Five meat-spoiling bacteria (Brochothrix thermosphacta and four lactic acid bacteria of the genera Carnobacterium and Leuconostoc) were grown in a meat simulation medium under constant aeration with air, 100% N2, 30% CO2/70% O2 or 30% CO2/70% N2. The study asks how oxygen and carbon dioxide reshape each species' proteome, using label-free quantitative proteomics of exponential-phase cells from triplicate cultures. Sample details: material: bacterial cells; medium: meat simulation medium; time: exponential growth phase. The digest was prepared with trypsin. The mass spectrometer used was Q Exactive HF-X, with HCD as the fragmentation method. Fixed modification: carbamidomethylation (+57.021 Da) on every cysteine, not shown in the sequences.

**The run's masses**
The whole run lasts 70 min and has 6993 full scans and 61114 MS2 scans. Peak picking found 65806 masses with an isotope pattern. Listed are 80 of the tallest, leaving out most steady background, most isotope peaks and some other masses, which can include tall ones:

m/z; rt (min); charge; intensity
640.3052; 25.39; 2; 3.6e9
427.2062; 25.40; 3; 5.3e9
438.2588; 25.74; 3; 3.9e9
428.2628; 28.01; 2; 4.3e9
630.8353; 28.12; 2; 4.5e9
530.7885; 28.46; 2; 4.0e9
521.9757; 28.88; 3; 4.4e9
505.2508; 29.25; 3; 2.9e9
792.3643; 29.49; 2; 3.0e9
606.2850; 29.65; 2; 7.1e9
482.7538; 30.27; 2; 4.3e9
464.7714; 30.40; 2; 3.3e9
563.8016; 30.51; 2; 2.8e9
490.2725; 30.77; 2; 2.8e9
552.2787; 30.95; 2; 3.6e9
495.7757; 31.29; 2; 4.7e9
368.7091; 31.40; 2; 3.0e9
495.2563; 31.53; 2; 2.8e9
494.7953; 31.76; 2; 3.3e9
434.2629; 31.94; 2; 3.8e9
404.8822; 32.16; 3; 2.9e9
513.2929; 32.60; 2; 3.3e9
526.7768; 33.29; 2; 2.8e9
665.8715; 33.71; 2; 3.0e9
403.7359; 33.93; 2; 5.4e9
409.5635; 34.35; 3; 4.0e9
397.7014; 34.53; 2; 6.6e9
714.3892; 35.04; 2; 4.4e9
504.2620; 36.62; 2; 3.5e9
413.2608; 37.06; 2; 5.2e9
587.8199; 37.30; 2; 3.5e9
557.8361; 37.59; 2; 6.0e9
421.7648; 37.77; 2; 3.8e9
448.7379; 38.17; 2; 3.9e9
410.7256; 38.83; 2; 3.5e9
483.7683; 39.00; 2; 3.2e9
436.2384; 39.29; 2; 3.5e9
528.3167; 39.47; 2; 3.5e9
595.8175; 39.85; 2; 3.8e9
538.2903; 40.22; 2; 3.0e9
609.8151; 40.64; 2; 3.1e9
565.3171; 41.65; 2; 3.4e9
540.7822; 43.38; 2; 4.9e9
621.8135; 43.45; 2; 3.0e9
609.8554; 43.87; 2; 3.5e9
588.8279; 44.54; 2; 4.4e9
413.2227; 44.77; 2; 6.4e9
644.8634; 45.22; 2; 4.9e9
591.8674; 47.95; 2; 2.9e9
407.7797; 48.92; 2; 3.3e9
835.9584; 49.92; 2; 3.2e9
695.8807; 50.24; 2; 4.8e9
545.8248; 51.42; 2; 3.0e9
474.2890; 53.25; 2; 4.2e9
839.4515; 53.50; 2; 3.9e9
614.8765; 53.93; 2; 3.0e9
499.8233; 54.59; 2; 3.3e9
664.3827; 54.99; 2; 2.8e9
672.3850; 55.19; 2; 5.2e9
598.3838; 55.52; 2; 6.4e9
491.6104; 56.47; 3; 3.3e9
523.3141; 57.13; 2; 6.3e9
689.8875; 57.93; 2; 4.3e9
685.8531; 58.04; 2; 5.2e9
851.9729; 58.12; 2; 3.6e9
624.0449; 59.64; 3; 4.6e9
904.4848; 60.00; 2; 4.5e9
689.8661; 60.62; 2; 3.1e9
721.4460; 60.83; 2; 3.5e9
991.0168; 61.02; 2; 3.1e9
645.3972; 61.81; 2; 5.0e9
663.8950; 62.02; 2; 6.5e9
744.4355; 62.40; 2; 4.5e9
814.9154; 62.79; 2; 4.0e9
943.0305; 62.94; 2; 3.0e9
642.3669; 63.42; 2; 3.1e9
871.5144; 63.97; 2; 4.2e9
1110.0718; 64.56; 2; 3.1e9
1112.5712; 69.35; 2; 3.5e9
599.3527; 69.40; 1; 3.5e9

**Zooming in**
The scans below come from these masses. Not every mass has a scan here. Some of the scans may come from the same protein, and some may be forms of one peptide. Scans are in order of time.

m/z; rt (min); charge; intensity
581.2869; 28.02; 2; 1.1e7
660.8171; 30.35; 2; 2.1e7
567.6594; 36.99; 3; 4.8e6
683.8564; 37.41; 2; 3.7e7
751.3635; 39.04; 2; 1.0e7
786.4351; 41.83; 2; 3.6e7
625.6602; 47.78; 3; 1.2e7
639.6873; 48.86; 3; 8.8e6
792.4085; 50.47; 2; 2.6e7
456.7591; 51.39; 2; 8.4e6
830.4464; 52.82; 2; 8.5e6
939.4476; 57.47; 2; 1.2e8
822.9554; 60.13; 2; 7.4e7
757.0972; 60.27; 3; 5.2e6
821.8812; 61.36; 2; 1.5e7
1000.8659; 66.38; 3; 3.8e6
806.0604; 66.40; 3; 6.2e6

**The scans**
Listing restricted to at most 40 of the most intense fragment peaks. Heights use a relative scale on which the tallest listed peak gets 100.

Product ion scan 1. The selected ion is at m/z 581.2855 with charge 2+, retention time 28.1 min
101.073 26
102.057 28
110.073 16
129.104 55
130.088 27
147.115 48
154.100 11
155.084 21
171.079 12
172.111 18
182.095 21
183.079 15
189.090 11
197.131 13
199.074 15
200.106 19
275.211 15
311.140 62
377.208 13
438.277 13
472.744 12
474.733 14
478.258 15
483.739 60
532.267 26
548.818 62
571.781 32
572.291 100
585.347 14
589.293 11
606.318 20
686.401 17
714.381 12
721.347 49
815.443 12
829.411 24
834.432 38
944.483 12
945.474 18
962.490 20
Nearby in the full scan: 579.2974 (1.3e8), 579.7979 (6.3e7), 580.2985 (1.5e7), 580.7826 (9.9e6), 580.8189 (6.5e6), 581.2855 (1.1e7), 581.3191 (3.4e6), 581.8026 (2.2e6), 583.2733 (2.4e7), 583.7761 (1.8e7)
Assignment: ESEETFYKK picked at isotope +1
Confidence: 0.99
Alternatives: none in contention
Matched peaks: 102.057 [a1], 129.104 [y1-H2O], 130.088 [y1-NH3], 147.115 [y1], 189.090 [a2], 199.074 [b2-H2O], 275.211 [y2], 438.277 [y3], 472.744 [y7++], 571.781 [parent-H2O++], 585.347 [y4], 686.401 [y5], 815.443 [y6], 944.483 [y7]

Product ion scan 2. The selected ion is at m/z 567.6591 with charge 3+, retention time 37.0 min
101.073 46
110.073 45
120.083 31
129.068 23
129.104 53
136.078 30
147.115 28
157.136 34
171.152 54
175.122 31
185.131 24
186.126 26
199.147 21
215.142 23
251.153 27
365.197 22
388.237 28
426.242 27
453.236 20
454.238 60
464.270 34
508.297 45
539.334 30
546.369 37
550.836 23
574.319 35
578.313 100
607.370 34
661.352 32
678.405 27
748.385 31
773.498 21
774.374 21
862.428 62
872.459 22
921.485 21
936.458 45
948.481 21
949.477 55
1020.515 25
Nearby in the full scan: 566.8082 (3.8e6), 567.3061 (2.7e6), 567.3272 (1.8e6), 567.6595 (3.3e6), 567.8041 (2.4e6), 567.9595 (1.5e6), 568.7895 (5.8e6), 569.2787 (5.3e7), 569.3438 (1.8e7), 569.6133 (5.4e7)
Assignment: AGTQEIAQQNLASLKK picked at isotope +1
Confidence: 0.90
Alternatives: none in contention
Matched peaks: 101.073 [a2], 129.068 [b2], 129.104 [y1-H2O], 147.115 [y1], 546.369 [y5], 550.836 [y10++], 607.370 [y11++], 773.498 [y7]

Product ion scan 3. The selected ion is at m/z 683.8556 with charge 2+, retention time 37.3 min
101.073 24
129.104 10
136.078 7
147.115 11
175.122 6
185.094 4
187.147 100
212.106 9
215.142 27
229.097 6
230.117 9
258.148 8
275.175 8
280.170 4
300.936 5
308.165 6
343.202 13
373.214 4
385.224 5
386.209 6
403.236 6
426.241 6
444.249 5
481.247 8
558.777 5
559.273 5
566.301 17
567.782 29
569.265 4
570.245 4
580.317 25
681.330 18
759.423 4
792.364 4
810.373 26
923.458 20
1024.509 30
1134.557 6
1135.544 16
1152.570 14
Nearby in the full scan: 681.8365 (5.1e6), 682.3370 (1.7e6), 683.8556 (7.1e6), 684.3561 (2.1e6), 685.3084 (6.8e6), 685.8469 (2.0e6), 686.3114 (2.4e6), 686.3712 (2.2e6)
Assignment: TIQTLEDYQQK
Confidence: 0.99
Alternatives: none in contention
Matched peaks: 101.073 [Q immonium], 129.104 [y1-H2O], 136.078 [Y immonium], 147.115 [y1], 187.147 [a2], 212.106 [int(QT-H2O)], 215.142 [b2], 230.117 [int(QT)], 258.148 [y2-NH3], 275.175 [y2], 343.202 [b3], 385.224 [y3-H2O], 386.209 [y3-NH3], 403.236 [y3], 426.241 [b4-H2O], 444.249 [b4], 566.301 [y4], 567.782 [y9-H2O++], 681.330 [y5], 792.364 [y6-H2O], 810.373 [y6], 923.458 [y7], 1024.509 [y8], 1134.557 [y9-H2O], 1135.544 [y9-NH3], 1152.570 [y9]

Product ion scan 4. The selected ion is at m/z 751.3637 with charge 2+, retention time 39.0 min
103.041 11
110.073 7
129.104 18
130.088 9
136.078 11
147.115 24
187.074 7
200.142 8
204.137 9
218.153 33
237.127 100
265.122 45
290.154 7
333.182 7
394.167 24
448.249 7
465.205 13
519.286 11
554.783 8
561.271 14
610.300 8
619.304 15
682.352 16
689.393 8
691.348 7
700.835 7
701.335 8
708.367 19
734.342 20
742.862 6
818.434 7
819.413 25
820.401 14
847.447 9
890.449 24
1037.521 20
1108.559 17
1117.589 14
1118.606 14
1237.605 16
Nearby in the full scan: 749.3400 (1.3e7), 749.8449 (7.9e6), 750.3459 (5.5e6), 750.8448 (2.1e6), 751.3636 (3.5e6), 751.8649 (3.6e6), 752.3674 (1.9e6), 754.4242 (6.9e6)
Assignment: TYEAFAHYATEAK
Confidence: 0.99
Alternatives: none in contention
Matched peaks: 110.073 [H immonium], 129.104 [y1-H2O], 130.088 [y1-NH3], 136.078 [Y immonium], 147.115 [y1], 200.142 [y2-H2O], 218.153 [y2], 237.127 [a2], 265.122 [b2], 290.154 [int(AFA)], 394.167 [b3], 448.249 [y4], 465.205 [b4], 519.286 [y5], 554.783 [y10++], 610.300 [y11-H2O++], 619.304 [y11++], 682.352 [y6], 700.835 [y12++], 701.335 [y12++ M+1], 819.413 [y7], 890.449 [y8], 1037.521 [y9], 1108.559 [y10], 1237.605 [y11]

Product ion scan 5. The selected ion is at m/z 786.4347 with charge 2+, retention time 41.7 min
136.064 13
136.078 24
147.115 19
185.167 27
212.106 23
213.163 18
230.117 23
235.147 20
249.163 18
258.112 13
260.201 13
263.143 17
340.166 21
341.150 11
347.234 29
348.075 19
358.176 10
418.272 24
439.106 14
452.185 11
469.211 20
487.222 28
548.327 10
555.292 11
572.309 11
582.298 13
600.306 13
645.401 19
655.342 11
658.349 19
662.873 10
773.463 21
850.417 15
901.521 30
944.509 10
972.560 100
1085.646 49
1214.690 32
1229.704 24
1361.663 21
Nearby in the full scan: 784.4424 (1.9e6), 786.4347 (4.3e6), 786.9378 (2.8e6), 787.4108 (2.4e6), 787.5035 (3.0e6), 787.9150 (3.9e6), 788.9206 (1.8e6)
Assignment: AGTQEIAQQNLASLK
Confidence: 0.99
Alternatives: none in contention
Matched peaks: 147.115 [y1], 212.106 [b3-H2O], 230.117 [b3], 258.112 [int(QE)], 260.201 [y2], 340.166 [b4-H2O], 341.150 [b4-NH3], 347.234 [y3], 358.176 [b4], 418.272 [y4], 469.211 [b5-H2O], 487.222 [b5], 572.309 [a6], 582.298 [b6-H2O], 600.306 [b6], 645.401 [y6], 662.873 [y12-H2O++], 773.463 [y7], 901.521 [y8], 972.560 [y9], 1085.646 [y10], 1214.690 [y11]

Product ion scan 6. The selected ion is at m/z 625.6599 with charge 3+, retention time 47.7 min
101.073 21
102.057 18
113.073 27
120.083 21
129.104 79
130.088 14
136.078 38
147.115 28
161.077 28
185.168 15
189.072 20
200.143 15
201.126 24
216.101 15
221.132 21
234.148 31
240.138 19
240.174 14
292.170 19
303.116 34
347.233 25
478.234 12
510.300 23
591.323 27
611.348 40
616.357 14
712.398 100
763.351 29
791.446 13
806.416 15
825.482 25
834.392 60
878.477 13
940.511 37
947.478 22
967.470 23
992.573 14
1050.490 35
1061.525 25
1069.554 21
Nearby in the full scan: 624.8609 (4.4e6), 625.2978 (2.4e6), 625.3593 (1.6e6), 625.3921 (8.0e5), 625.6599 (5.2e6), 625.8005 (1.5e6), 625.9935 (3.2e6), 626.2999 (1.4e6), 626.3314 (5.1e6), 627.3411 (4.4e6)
Assignment: YKADLSQEDITTYLSK
Confidence: 0.99
Alternatives: none in contention
Matched peaks: 101.073 [Q immonium], 102.057 [E immonium], 129.104 [y1-H2O], 130.088 [y1-NH3], 136.078 [Y immonium], 147.115 [y1], 200.143 [int(KA)], 201.126 [int(LS)], 216.101 [int(SQ)], 234.148 [y2], 292.170 [b2], 347.233 [y3], 478.234 [b4], 510.300 [y4], 591.323 [b5], 611.348 [y5], 712.398 [y6], 806.416 [b7], 825.482 [y7], 940.511 [y8], 1050.490 [b9], 1069.554 [y9]

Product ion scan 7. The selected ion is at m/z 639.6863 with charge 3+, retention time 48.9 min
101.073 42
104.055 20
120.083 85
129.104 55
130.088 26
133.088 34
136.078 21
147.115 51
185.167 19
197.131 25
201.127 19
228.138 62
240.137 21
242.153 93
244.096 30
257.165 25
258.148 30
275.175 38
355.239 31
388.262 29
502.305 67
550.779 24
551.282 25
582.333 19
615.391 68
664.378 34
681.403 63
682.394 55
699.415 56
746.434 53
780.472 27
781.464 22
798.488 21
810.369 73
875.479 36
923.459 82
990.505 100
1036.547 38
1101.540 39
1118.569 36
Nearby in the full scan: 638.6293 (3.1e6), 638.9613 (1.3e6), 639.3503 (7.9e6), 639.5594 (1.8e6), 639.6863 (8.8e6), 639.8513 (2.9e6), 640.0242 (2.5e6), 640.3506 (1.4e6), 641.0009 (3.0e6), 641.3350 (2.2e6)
Assignment: QKELTVVQDEMLNIQK picked at isotope +1
Confidence: 0.99
Alternatives: none in contention
Matched peaks: 101.073 [a1], 104.055 [M immonium], 120.083 [b2-H2O++], 129.104 [y1-H2O], 130.088 [y1-NH3], 147.115 [y1], 201.127 [int(TV)], 228.138 [int(VQ)], 240.137 [b2-NH3], 242.153 [int(IQ)], 244.096 [int(QD)], 257.165 [b2], 258.148 [y2-NH3], 275.175 [y2], 388.262 [y3], 502.305 [y4], 550.779 [y9-H2O++], 551.282 [y9-H2O++ M+1], 582.333 [b5-H2O], 615.391 [y5], 681.403 [b6-H2O], 699.415 [b6], 746.434 [y6], 780.472 [b7-H2O], 781.464 [b7-NH3], 798.488 [b7], 875.479 [y7], 990.505 [y8], 1101.540 [y9-NH3], 1118.569 [y9]

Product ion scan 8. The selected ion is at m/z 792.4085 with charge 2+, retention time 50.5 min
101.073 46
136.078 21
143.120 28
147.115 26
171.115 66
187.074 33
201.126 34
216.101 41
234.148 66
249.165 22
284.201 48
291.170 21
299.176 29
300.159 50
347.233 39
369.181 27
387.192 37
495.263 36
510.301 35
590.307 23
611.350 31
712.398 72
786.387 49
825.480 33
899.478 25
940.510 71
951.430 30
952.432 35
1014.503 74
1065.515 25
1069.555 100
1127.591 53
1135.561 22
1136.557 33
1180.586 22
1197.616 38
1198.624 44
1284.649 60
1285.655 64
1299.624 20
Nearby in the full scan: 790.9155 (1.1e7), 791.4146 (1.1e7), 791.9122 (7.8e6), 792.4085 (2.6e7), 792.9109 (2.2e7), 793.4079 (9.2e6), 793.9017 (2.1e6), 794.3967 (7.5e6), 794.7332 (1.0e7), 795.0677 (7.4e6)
Against scan 6, the neutral mass is about 291.16 Da lighter. Recurring here: that scan's y2, y3, y4, y5, y6, y7, y8 and y9. Moved by the same mass: that scan's b4 to 187.074 (b2 here), b5 to 300.159 (b3 here).
Assignment: ADLSQEDITTYLSK
Confidence: 0.99
Alternatives: none in contention
Matched peaks: 101.073 [Q immonium], 136.078 [Y immonium], 147.115 [y1], 187.074 [b2], 201.126 [int(LS)], 216.101 [int(SQ)], 234.148 [y2], 300.159 [b3], 347.233 [y3], 369.181 [b4-H2O], 387.192 [b4], 510.301 [y4], 590.307 [y10-H2O++], 611.350 [y5], 712.398 [y6], 825.480 [y7], 940.510 [y8], 1069.555 [y9], 1180.586 [y10-NH3], 1197.616 [y10], 1198.624 [y10 M+1], 1284.649 [y11], 1285.655 [y11 M+1]

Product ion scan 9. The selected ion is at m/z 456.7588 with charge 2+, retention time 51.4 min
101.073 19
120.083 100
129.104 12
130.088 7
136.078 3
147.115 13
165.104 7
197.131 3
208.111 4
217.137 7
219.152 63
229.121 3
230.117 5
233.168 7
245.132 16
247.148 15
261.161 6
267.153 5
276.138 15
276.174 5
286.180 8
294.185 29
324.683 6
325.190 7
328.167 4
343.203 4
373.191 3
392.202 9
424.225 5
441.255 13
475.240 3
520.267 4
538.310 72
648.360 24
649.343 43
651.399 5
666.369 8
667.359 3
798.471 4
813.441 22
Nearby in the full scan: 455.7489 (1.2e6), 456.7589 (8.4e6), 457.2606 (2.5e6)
Assignment: VFQPFFK
Confidence: 0.99
Alternatives: none in contention
Matched peaks: 101.073 [Q immonium], 120.083 [F immonium], 129.104 [y1-H2O], 130.088 [y1-NH3], 147.115 [y1], 217.137 [int(PF-CO)], 219.152 [a2], 245.132 [int(PF)], 247.148 [b2], 276.138 [int(FQ)], 276.174 [y2-H2O], 294.185 [y2], 373.191 [int(FQP)], 392.202 [int(PFF)], 424.225 [y3-NH3], 441.255 [y3], 520.267 [int(FQPF)], 538.310 [y4], 649.343 [y5-NH3], 666.369 [y5], 813.441 [y6]

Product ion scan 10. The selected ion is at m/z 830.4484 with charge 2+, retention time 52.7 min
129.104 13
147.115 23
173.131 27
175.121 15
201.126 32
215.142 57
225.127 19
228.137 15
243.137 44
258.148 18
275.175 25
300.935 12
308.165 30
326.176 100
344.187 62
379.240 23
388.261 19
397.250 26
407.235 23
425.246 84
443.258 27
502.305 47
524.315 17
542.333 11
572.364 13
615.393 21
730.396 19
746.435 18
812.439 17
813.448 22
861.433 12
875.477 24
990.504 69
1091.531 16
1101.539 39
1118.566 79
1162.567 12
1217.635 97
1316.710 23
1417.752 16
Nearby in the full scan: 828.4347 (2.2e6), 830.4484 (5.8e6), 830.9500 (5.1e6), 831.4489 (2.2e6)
Assignment: ELTVVQDEMLNIQK
Confidence: 0.99
Alternatives: none in contention
Matched peaks: 129.104 [y1-H2O], 147.115 [y1], 173.131 [int(TV-CO)], 201.126 [int(TV)], 215.142 [a2], 225.127 [b2-H2O], 228.137 [int(VQ)], 243.137 [b2], 258.148 [y2-NH3], 275.175 [y2], 326.176 [b3-H2O], 344.187 [b3], 388.261 [y3], 425.246 [b4-H2O], 443.258 [b4], 502.305 [y4], 524.315 [b5-H2O], 615.393 [y5], 746.435 [y6], 875.477 [y7], 990.504 [y8], 1101.539 [y9-NH3], 1118.566 [y9], 1217.635 [y10], 1316.710 [y11], 1417.752 [y12]

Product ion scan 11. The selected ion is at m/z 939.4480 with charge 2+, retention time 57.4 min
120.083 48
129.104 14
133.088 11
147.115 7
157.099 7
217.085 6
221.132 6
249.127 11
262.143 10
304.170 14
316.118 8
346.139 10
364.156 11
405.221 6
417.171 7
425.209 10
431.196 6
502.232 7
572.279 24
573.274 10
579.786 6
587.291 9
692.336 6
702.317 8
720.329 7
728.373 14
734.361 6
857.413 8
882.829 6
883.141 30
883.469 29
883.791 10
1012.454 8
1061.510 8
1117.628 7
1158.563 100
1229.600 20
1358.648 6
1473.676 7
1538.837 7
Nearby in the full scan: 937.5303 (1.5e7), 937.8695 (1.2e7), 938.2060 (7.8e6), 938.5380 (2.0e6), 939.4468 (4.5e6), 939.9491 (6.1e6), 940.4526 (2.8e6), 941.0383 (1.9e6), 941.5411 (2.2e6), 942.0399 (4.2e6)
Assignment: GVFTDEAPGFEGVFYDK
Confidence: 0.99
Alternatives: none in contention
Matched peaks: 120.083 [F immonium], 129.104 [a2], 147.115 [y1], 157.099 [b2], 217.085 [int(TD)], 221.132 [int(FT-CO)], 249.127 [int(FT)], 262.143 [y2], 304.170 [b3], 316.118 [int(DEA)], 364.156 [int(FTD)], 405.221 [b4], 417.171 [int(TDEA)], 425.209 [y3], 431.196 [int(PGFE)], 502.232 [b5-H2O], 572.279 [y4], 579.786 [y10++], 587.291 [int(PGFEGV)], 692.336 [a7], 702.317 [b7-H2O], 720.329 [b7], 728.373 [y6], 857.413 [y7], 1061.510 [y9], 1158.563 [y10], 1229.600 [y11], 1358.648 [y12], 1473.676 [y13]

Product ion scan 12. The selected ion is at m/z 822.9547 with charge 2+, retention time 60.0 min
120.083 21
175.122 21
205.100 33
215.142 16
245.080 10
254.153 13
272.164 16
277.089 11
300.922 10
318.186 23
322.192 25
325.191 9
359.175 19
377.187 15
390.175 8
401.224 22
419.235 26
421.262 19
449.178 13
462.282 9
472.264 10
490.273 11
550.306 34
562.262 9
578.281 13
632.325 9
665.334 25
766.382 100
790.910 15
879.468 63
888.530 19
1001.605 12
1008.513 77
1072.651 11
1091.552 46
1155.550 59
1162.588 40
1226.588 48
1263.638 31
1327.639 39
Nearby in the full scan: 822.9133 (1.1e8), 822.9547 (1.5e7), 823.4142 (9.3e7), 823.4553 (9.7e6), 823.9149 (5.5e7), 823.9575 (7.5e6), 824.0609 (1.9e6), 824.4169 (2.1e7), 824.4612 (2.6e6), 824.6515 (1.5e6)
Assignment: EDVTQAIATLTQLNK
Confidence: 0.90
Alternatives: none in contention
Matched peaks: 245.080 [b2], 888.530 [y8], 1001.605 [y9], 1072.651 [y10]

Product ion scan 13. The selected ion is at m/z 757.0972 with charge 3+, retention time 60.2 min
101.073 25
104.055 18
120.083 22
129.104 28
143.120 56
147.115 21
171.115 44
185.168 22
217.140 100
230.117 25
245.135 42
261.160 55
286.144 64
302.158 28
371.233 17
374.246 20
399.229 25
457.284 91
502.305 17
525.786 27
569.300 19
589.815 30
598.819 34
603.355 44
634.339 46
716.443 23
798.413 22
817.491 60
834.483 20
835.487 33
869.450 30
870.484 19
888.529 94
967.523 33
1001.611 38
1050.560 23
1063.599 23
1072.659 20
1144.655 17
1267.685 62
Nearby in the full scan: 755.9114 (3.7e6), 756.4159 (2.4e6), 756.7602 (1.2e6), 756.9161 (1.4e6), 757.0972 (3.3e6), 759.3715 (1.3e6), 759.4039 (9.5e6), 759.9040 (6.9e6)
Assignment: AVDLPKEDVTQAIATLTQLNK picked at isotope +1
Confidence: 0.99
Alternatives: none in contention
Matched peaks: 101.073 [Q immonium], 129.104 [y1-H2O], 143.120 [a2], 147.115 [y1], 171.115 [b2], 230.117 [int(TQ)], 261.160 [y2], 286.144 [b3], 371.233 [a4], 374.246 [y3], 399.229 [b4], 502.305 [y4], 525.786 [b10-H2O++], 569.300 [int(PKEDV)], 589.815 [b11-H2O++], 598.819 [b11++], 603.355 [y5], 634.339 [b12++], 716.443 [y6], 817.491 [y7], 888.529 [y8], 967.523 [b9], 1001.611 [y9], 1050.560 [b10-H2O], 1072.659 [y10]

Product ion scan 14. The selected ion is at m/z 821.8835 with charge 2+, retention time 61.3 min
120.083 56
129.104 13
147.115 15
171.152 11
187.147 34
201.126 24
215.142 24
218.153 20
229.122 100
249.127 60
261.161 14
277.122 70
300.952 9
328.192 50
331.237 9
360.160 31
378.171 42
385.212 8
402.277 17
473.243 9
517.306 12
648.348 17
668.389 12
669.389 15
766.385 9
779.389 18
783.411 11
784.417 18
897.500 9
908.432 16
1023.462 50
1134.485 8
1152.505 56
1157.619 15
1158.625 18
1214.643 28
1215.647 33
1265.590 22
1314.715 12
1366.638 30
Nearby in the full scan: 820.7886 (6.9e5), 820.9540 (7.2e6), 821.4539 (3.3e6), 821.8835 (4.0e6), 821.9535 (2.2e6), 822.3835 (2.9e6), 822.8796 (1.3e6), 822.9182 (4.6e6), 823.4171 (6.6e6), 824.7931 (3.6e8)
Assignment: FETLEDEMMDALAK
Confidence: 0.99
Alternatives: none in contention
Matched peaks: 120.083 [F immonium], 129.104 [y1-H2O], 147.115 [y1], 187.147 [int(TL-CO)], 201.126 [y2-NH3], 215.142 [int(TL)], 218.153 [y2], 249.127 [a2], 277.122 [b2], 331.237 [y3], 360.160 [b3-H2O], 378.171 [b3], 402.277 [y4], 473.243 [b4-H2O], 517.306 [y5], 648.348 [y6], 779.389 [y7], 908.432 [y8], 1023.462 [y9], 1134.485 [y10-H2O], 1152.505 [y10], 1265.590 [y11], 1366.638 [y12]

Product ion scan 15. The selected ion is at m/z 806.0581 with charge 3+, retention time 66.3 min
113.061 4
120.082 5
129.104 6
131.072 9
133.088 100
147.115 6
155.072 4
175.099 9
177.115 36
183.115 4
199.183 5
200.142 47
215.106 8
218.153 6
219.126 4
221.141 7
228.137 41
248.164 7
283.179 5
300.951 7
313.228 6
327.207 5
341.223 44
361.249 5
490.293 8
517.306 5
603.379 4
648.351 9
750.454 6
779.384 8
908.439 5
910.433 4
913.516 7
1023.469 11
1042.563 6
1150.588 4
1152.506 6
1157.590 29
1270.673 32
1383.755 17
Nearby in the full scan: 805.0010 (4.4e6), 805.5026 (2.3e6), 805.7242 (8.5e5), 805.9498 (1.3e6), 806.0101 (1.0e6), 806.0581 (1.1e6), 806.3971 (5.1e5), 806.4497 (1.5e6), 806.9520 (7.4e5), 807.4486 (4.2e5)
Assignment: VDTSLEKFETLEDEMMDALAK picked at isotope +1
Confidence: 0.90
Alternatives: none in contention
Matched peaks: 120.082 [F immonium], 129.104 [y1-H2O], 147.115 [y1], 200.142 [y2-H2O], 215.106 [b2], 218.153 [y2], 313.228 [y3-H2O], 517.306 [y5], 648.351 [y6], 779.384 [y7], 908.439 [y8], 1023.469 [y9], 1150.588 [b10], 1152.506 [y10]

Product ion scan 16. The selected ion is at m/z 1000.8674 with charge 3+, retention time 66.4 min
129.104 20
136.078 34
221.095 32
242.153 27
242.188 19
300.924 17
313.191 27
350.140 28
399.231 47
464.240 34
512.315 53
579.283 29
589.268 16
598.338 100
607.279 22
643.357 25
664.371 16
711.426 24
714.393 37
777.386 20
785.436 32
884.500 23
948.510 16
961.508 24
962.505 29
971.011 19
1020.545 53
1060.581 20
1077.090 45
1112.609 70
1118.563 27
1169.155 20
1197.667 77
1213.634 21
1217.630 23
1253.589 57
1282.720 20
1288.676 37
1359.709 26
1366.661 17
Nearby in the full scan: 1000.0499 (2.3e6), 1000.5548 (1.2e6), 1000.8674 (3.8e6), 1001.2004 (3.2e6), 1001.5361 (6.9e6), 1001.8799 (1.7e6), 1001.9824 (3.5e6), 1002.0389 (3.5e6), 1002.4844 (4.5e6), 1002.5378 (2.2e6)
Assignment: YGESGLGLAIVQQLMNLHQANVTVTSEK
Confidence: 0.90
Alternatives: none in contention
Matched peaks: 129.104 [y1-H2O], 136.078 [Y immonium], 221.095 [b2], 242.153 [int(QL)], 350.140 [b3], 464.240 [y4], 579.283 [a6], 589.268 [b6-H2O], 607.279 [b6], 664.371 [y6], 777.386 [b8], 948.510 [y9], 961.508 [b10], 962.505 [y17-NH3++], 971.011 [y17++], 1020.545 [y18++], 1060.581 [b11], 1077.090 [y19++], 1112.609 [y20++], 1169.155 [y21++], 1197.667 [y22++], 1213.634 [y11], 1282.720 [y24++]

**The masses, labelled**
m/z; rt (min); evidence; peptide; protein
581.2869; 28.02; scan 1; ESEETFYKK picked at isotope +1; Uncharacterized protein (A0A2R7ZYL4)
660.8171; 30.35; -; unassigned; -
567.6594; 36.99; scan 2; AGTQEIAQQNLASLKK picked at isotope +1; Uncharacterized protein (A0A2R7ZYL4)
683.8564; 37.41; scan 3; TIQTLEDYQQK; Uncharacterized protein (A0A2R7ZYL4)
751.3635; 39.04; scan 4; TYEAFAHYATEAK; Uncharacterized protein (A0A2R7ZYL4)
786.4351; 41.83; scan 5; AGTQEIAQQNLASLK; Uncharacterized protein (A0A2R7ZYL4)
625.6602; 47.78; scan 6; YKADLSQEDITTYLSK; Uncharacterized protein (A0A2R7ZYL4)
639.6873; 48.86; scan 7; QKELTVVQDEMLNIQK picked at isotope +1; Uncharacterized protein (A0A2R7ZYL4)
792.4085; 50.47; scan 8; ADLSQEDITTYLSK; Uncharacterized protein (A0A2R7ZYL4)
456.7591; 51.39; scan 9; VFQPFFK; histidine kinase (A0A2R7ZYN3)
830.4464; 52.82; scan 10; ELTVVQDEMLNIQK; Uncharacterized protein (A0A2R7ZYL4)
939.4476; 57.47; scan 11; GVFTDEAPGFEGVFYDK; a variant or close relative of ileS
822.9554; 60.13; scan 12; EDVTQAIATLTQLNK; Uncharacterized protein (A0A2R7ZYL4)
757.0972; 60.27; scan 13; AVDLPKEDVTQAIATLTQLNK picked at isotope +1; Uncharacterized protein (A0A2R7ZYL4)
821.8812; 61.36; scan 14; FETLEDEMMDALAK; Uncharacterized protein (A0A2R7ZYL4)
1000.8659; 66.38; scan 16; YGESGLGLAIVQQLMNLHQANVTVTSEK; histidine kinase (A0A2R7ZYN3)
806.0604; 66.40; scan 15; VDTSLEKFETLEDEMMDALAK picked at isotope +1; Uncharacterized protein (A0A2R7ZYL4)

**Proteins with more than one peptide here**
- Scans 1, 2, 3, 4, 5, 6, 7, 8, 10, 12, 13, 14 and 15: 13 peptides of Uncharacterized protein (CKN69_01465, A0A2R7ZYL4). These scans cover residues 28-64, 90-116 and 118-176 of its 210 residues.
- Scans 9 and 16: 2 peptides of histidine kinase (CKN69_01405, A0A2R7ZYN3). These scans cover residues 127-133 and 425-452 of its 471 residues.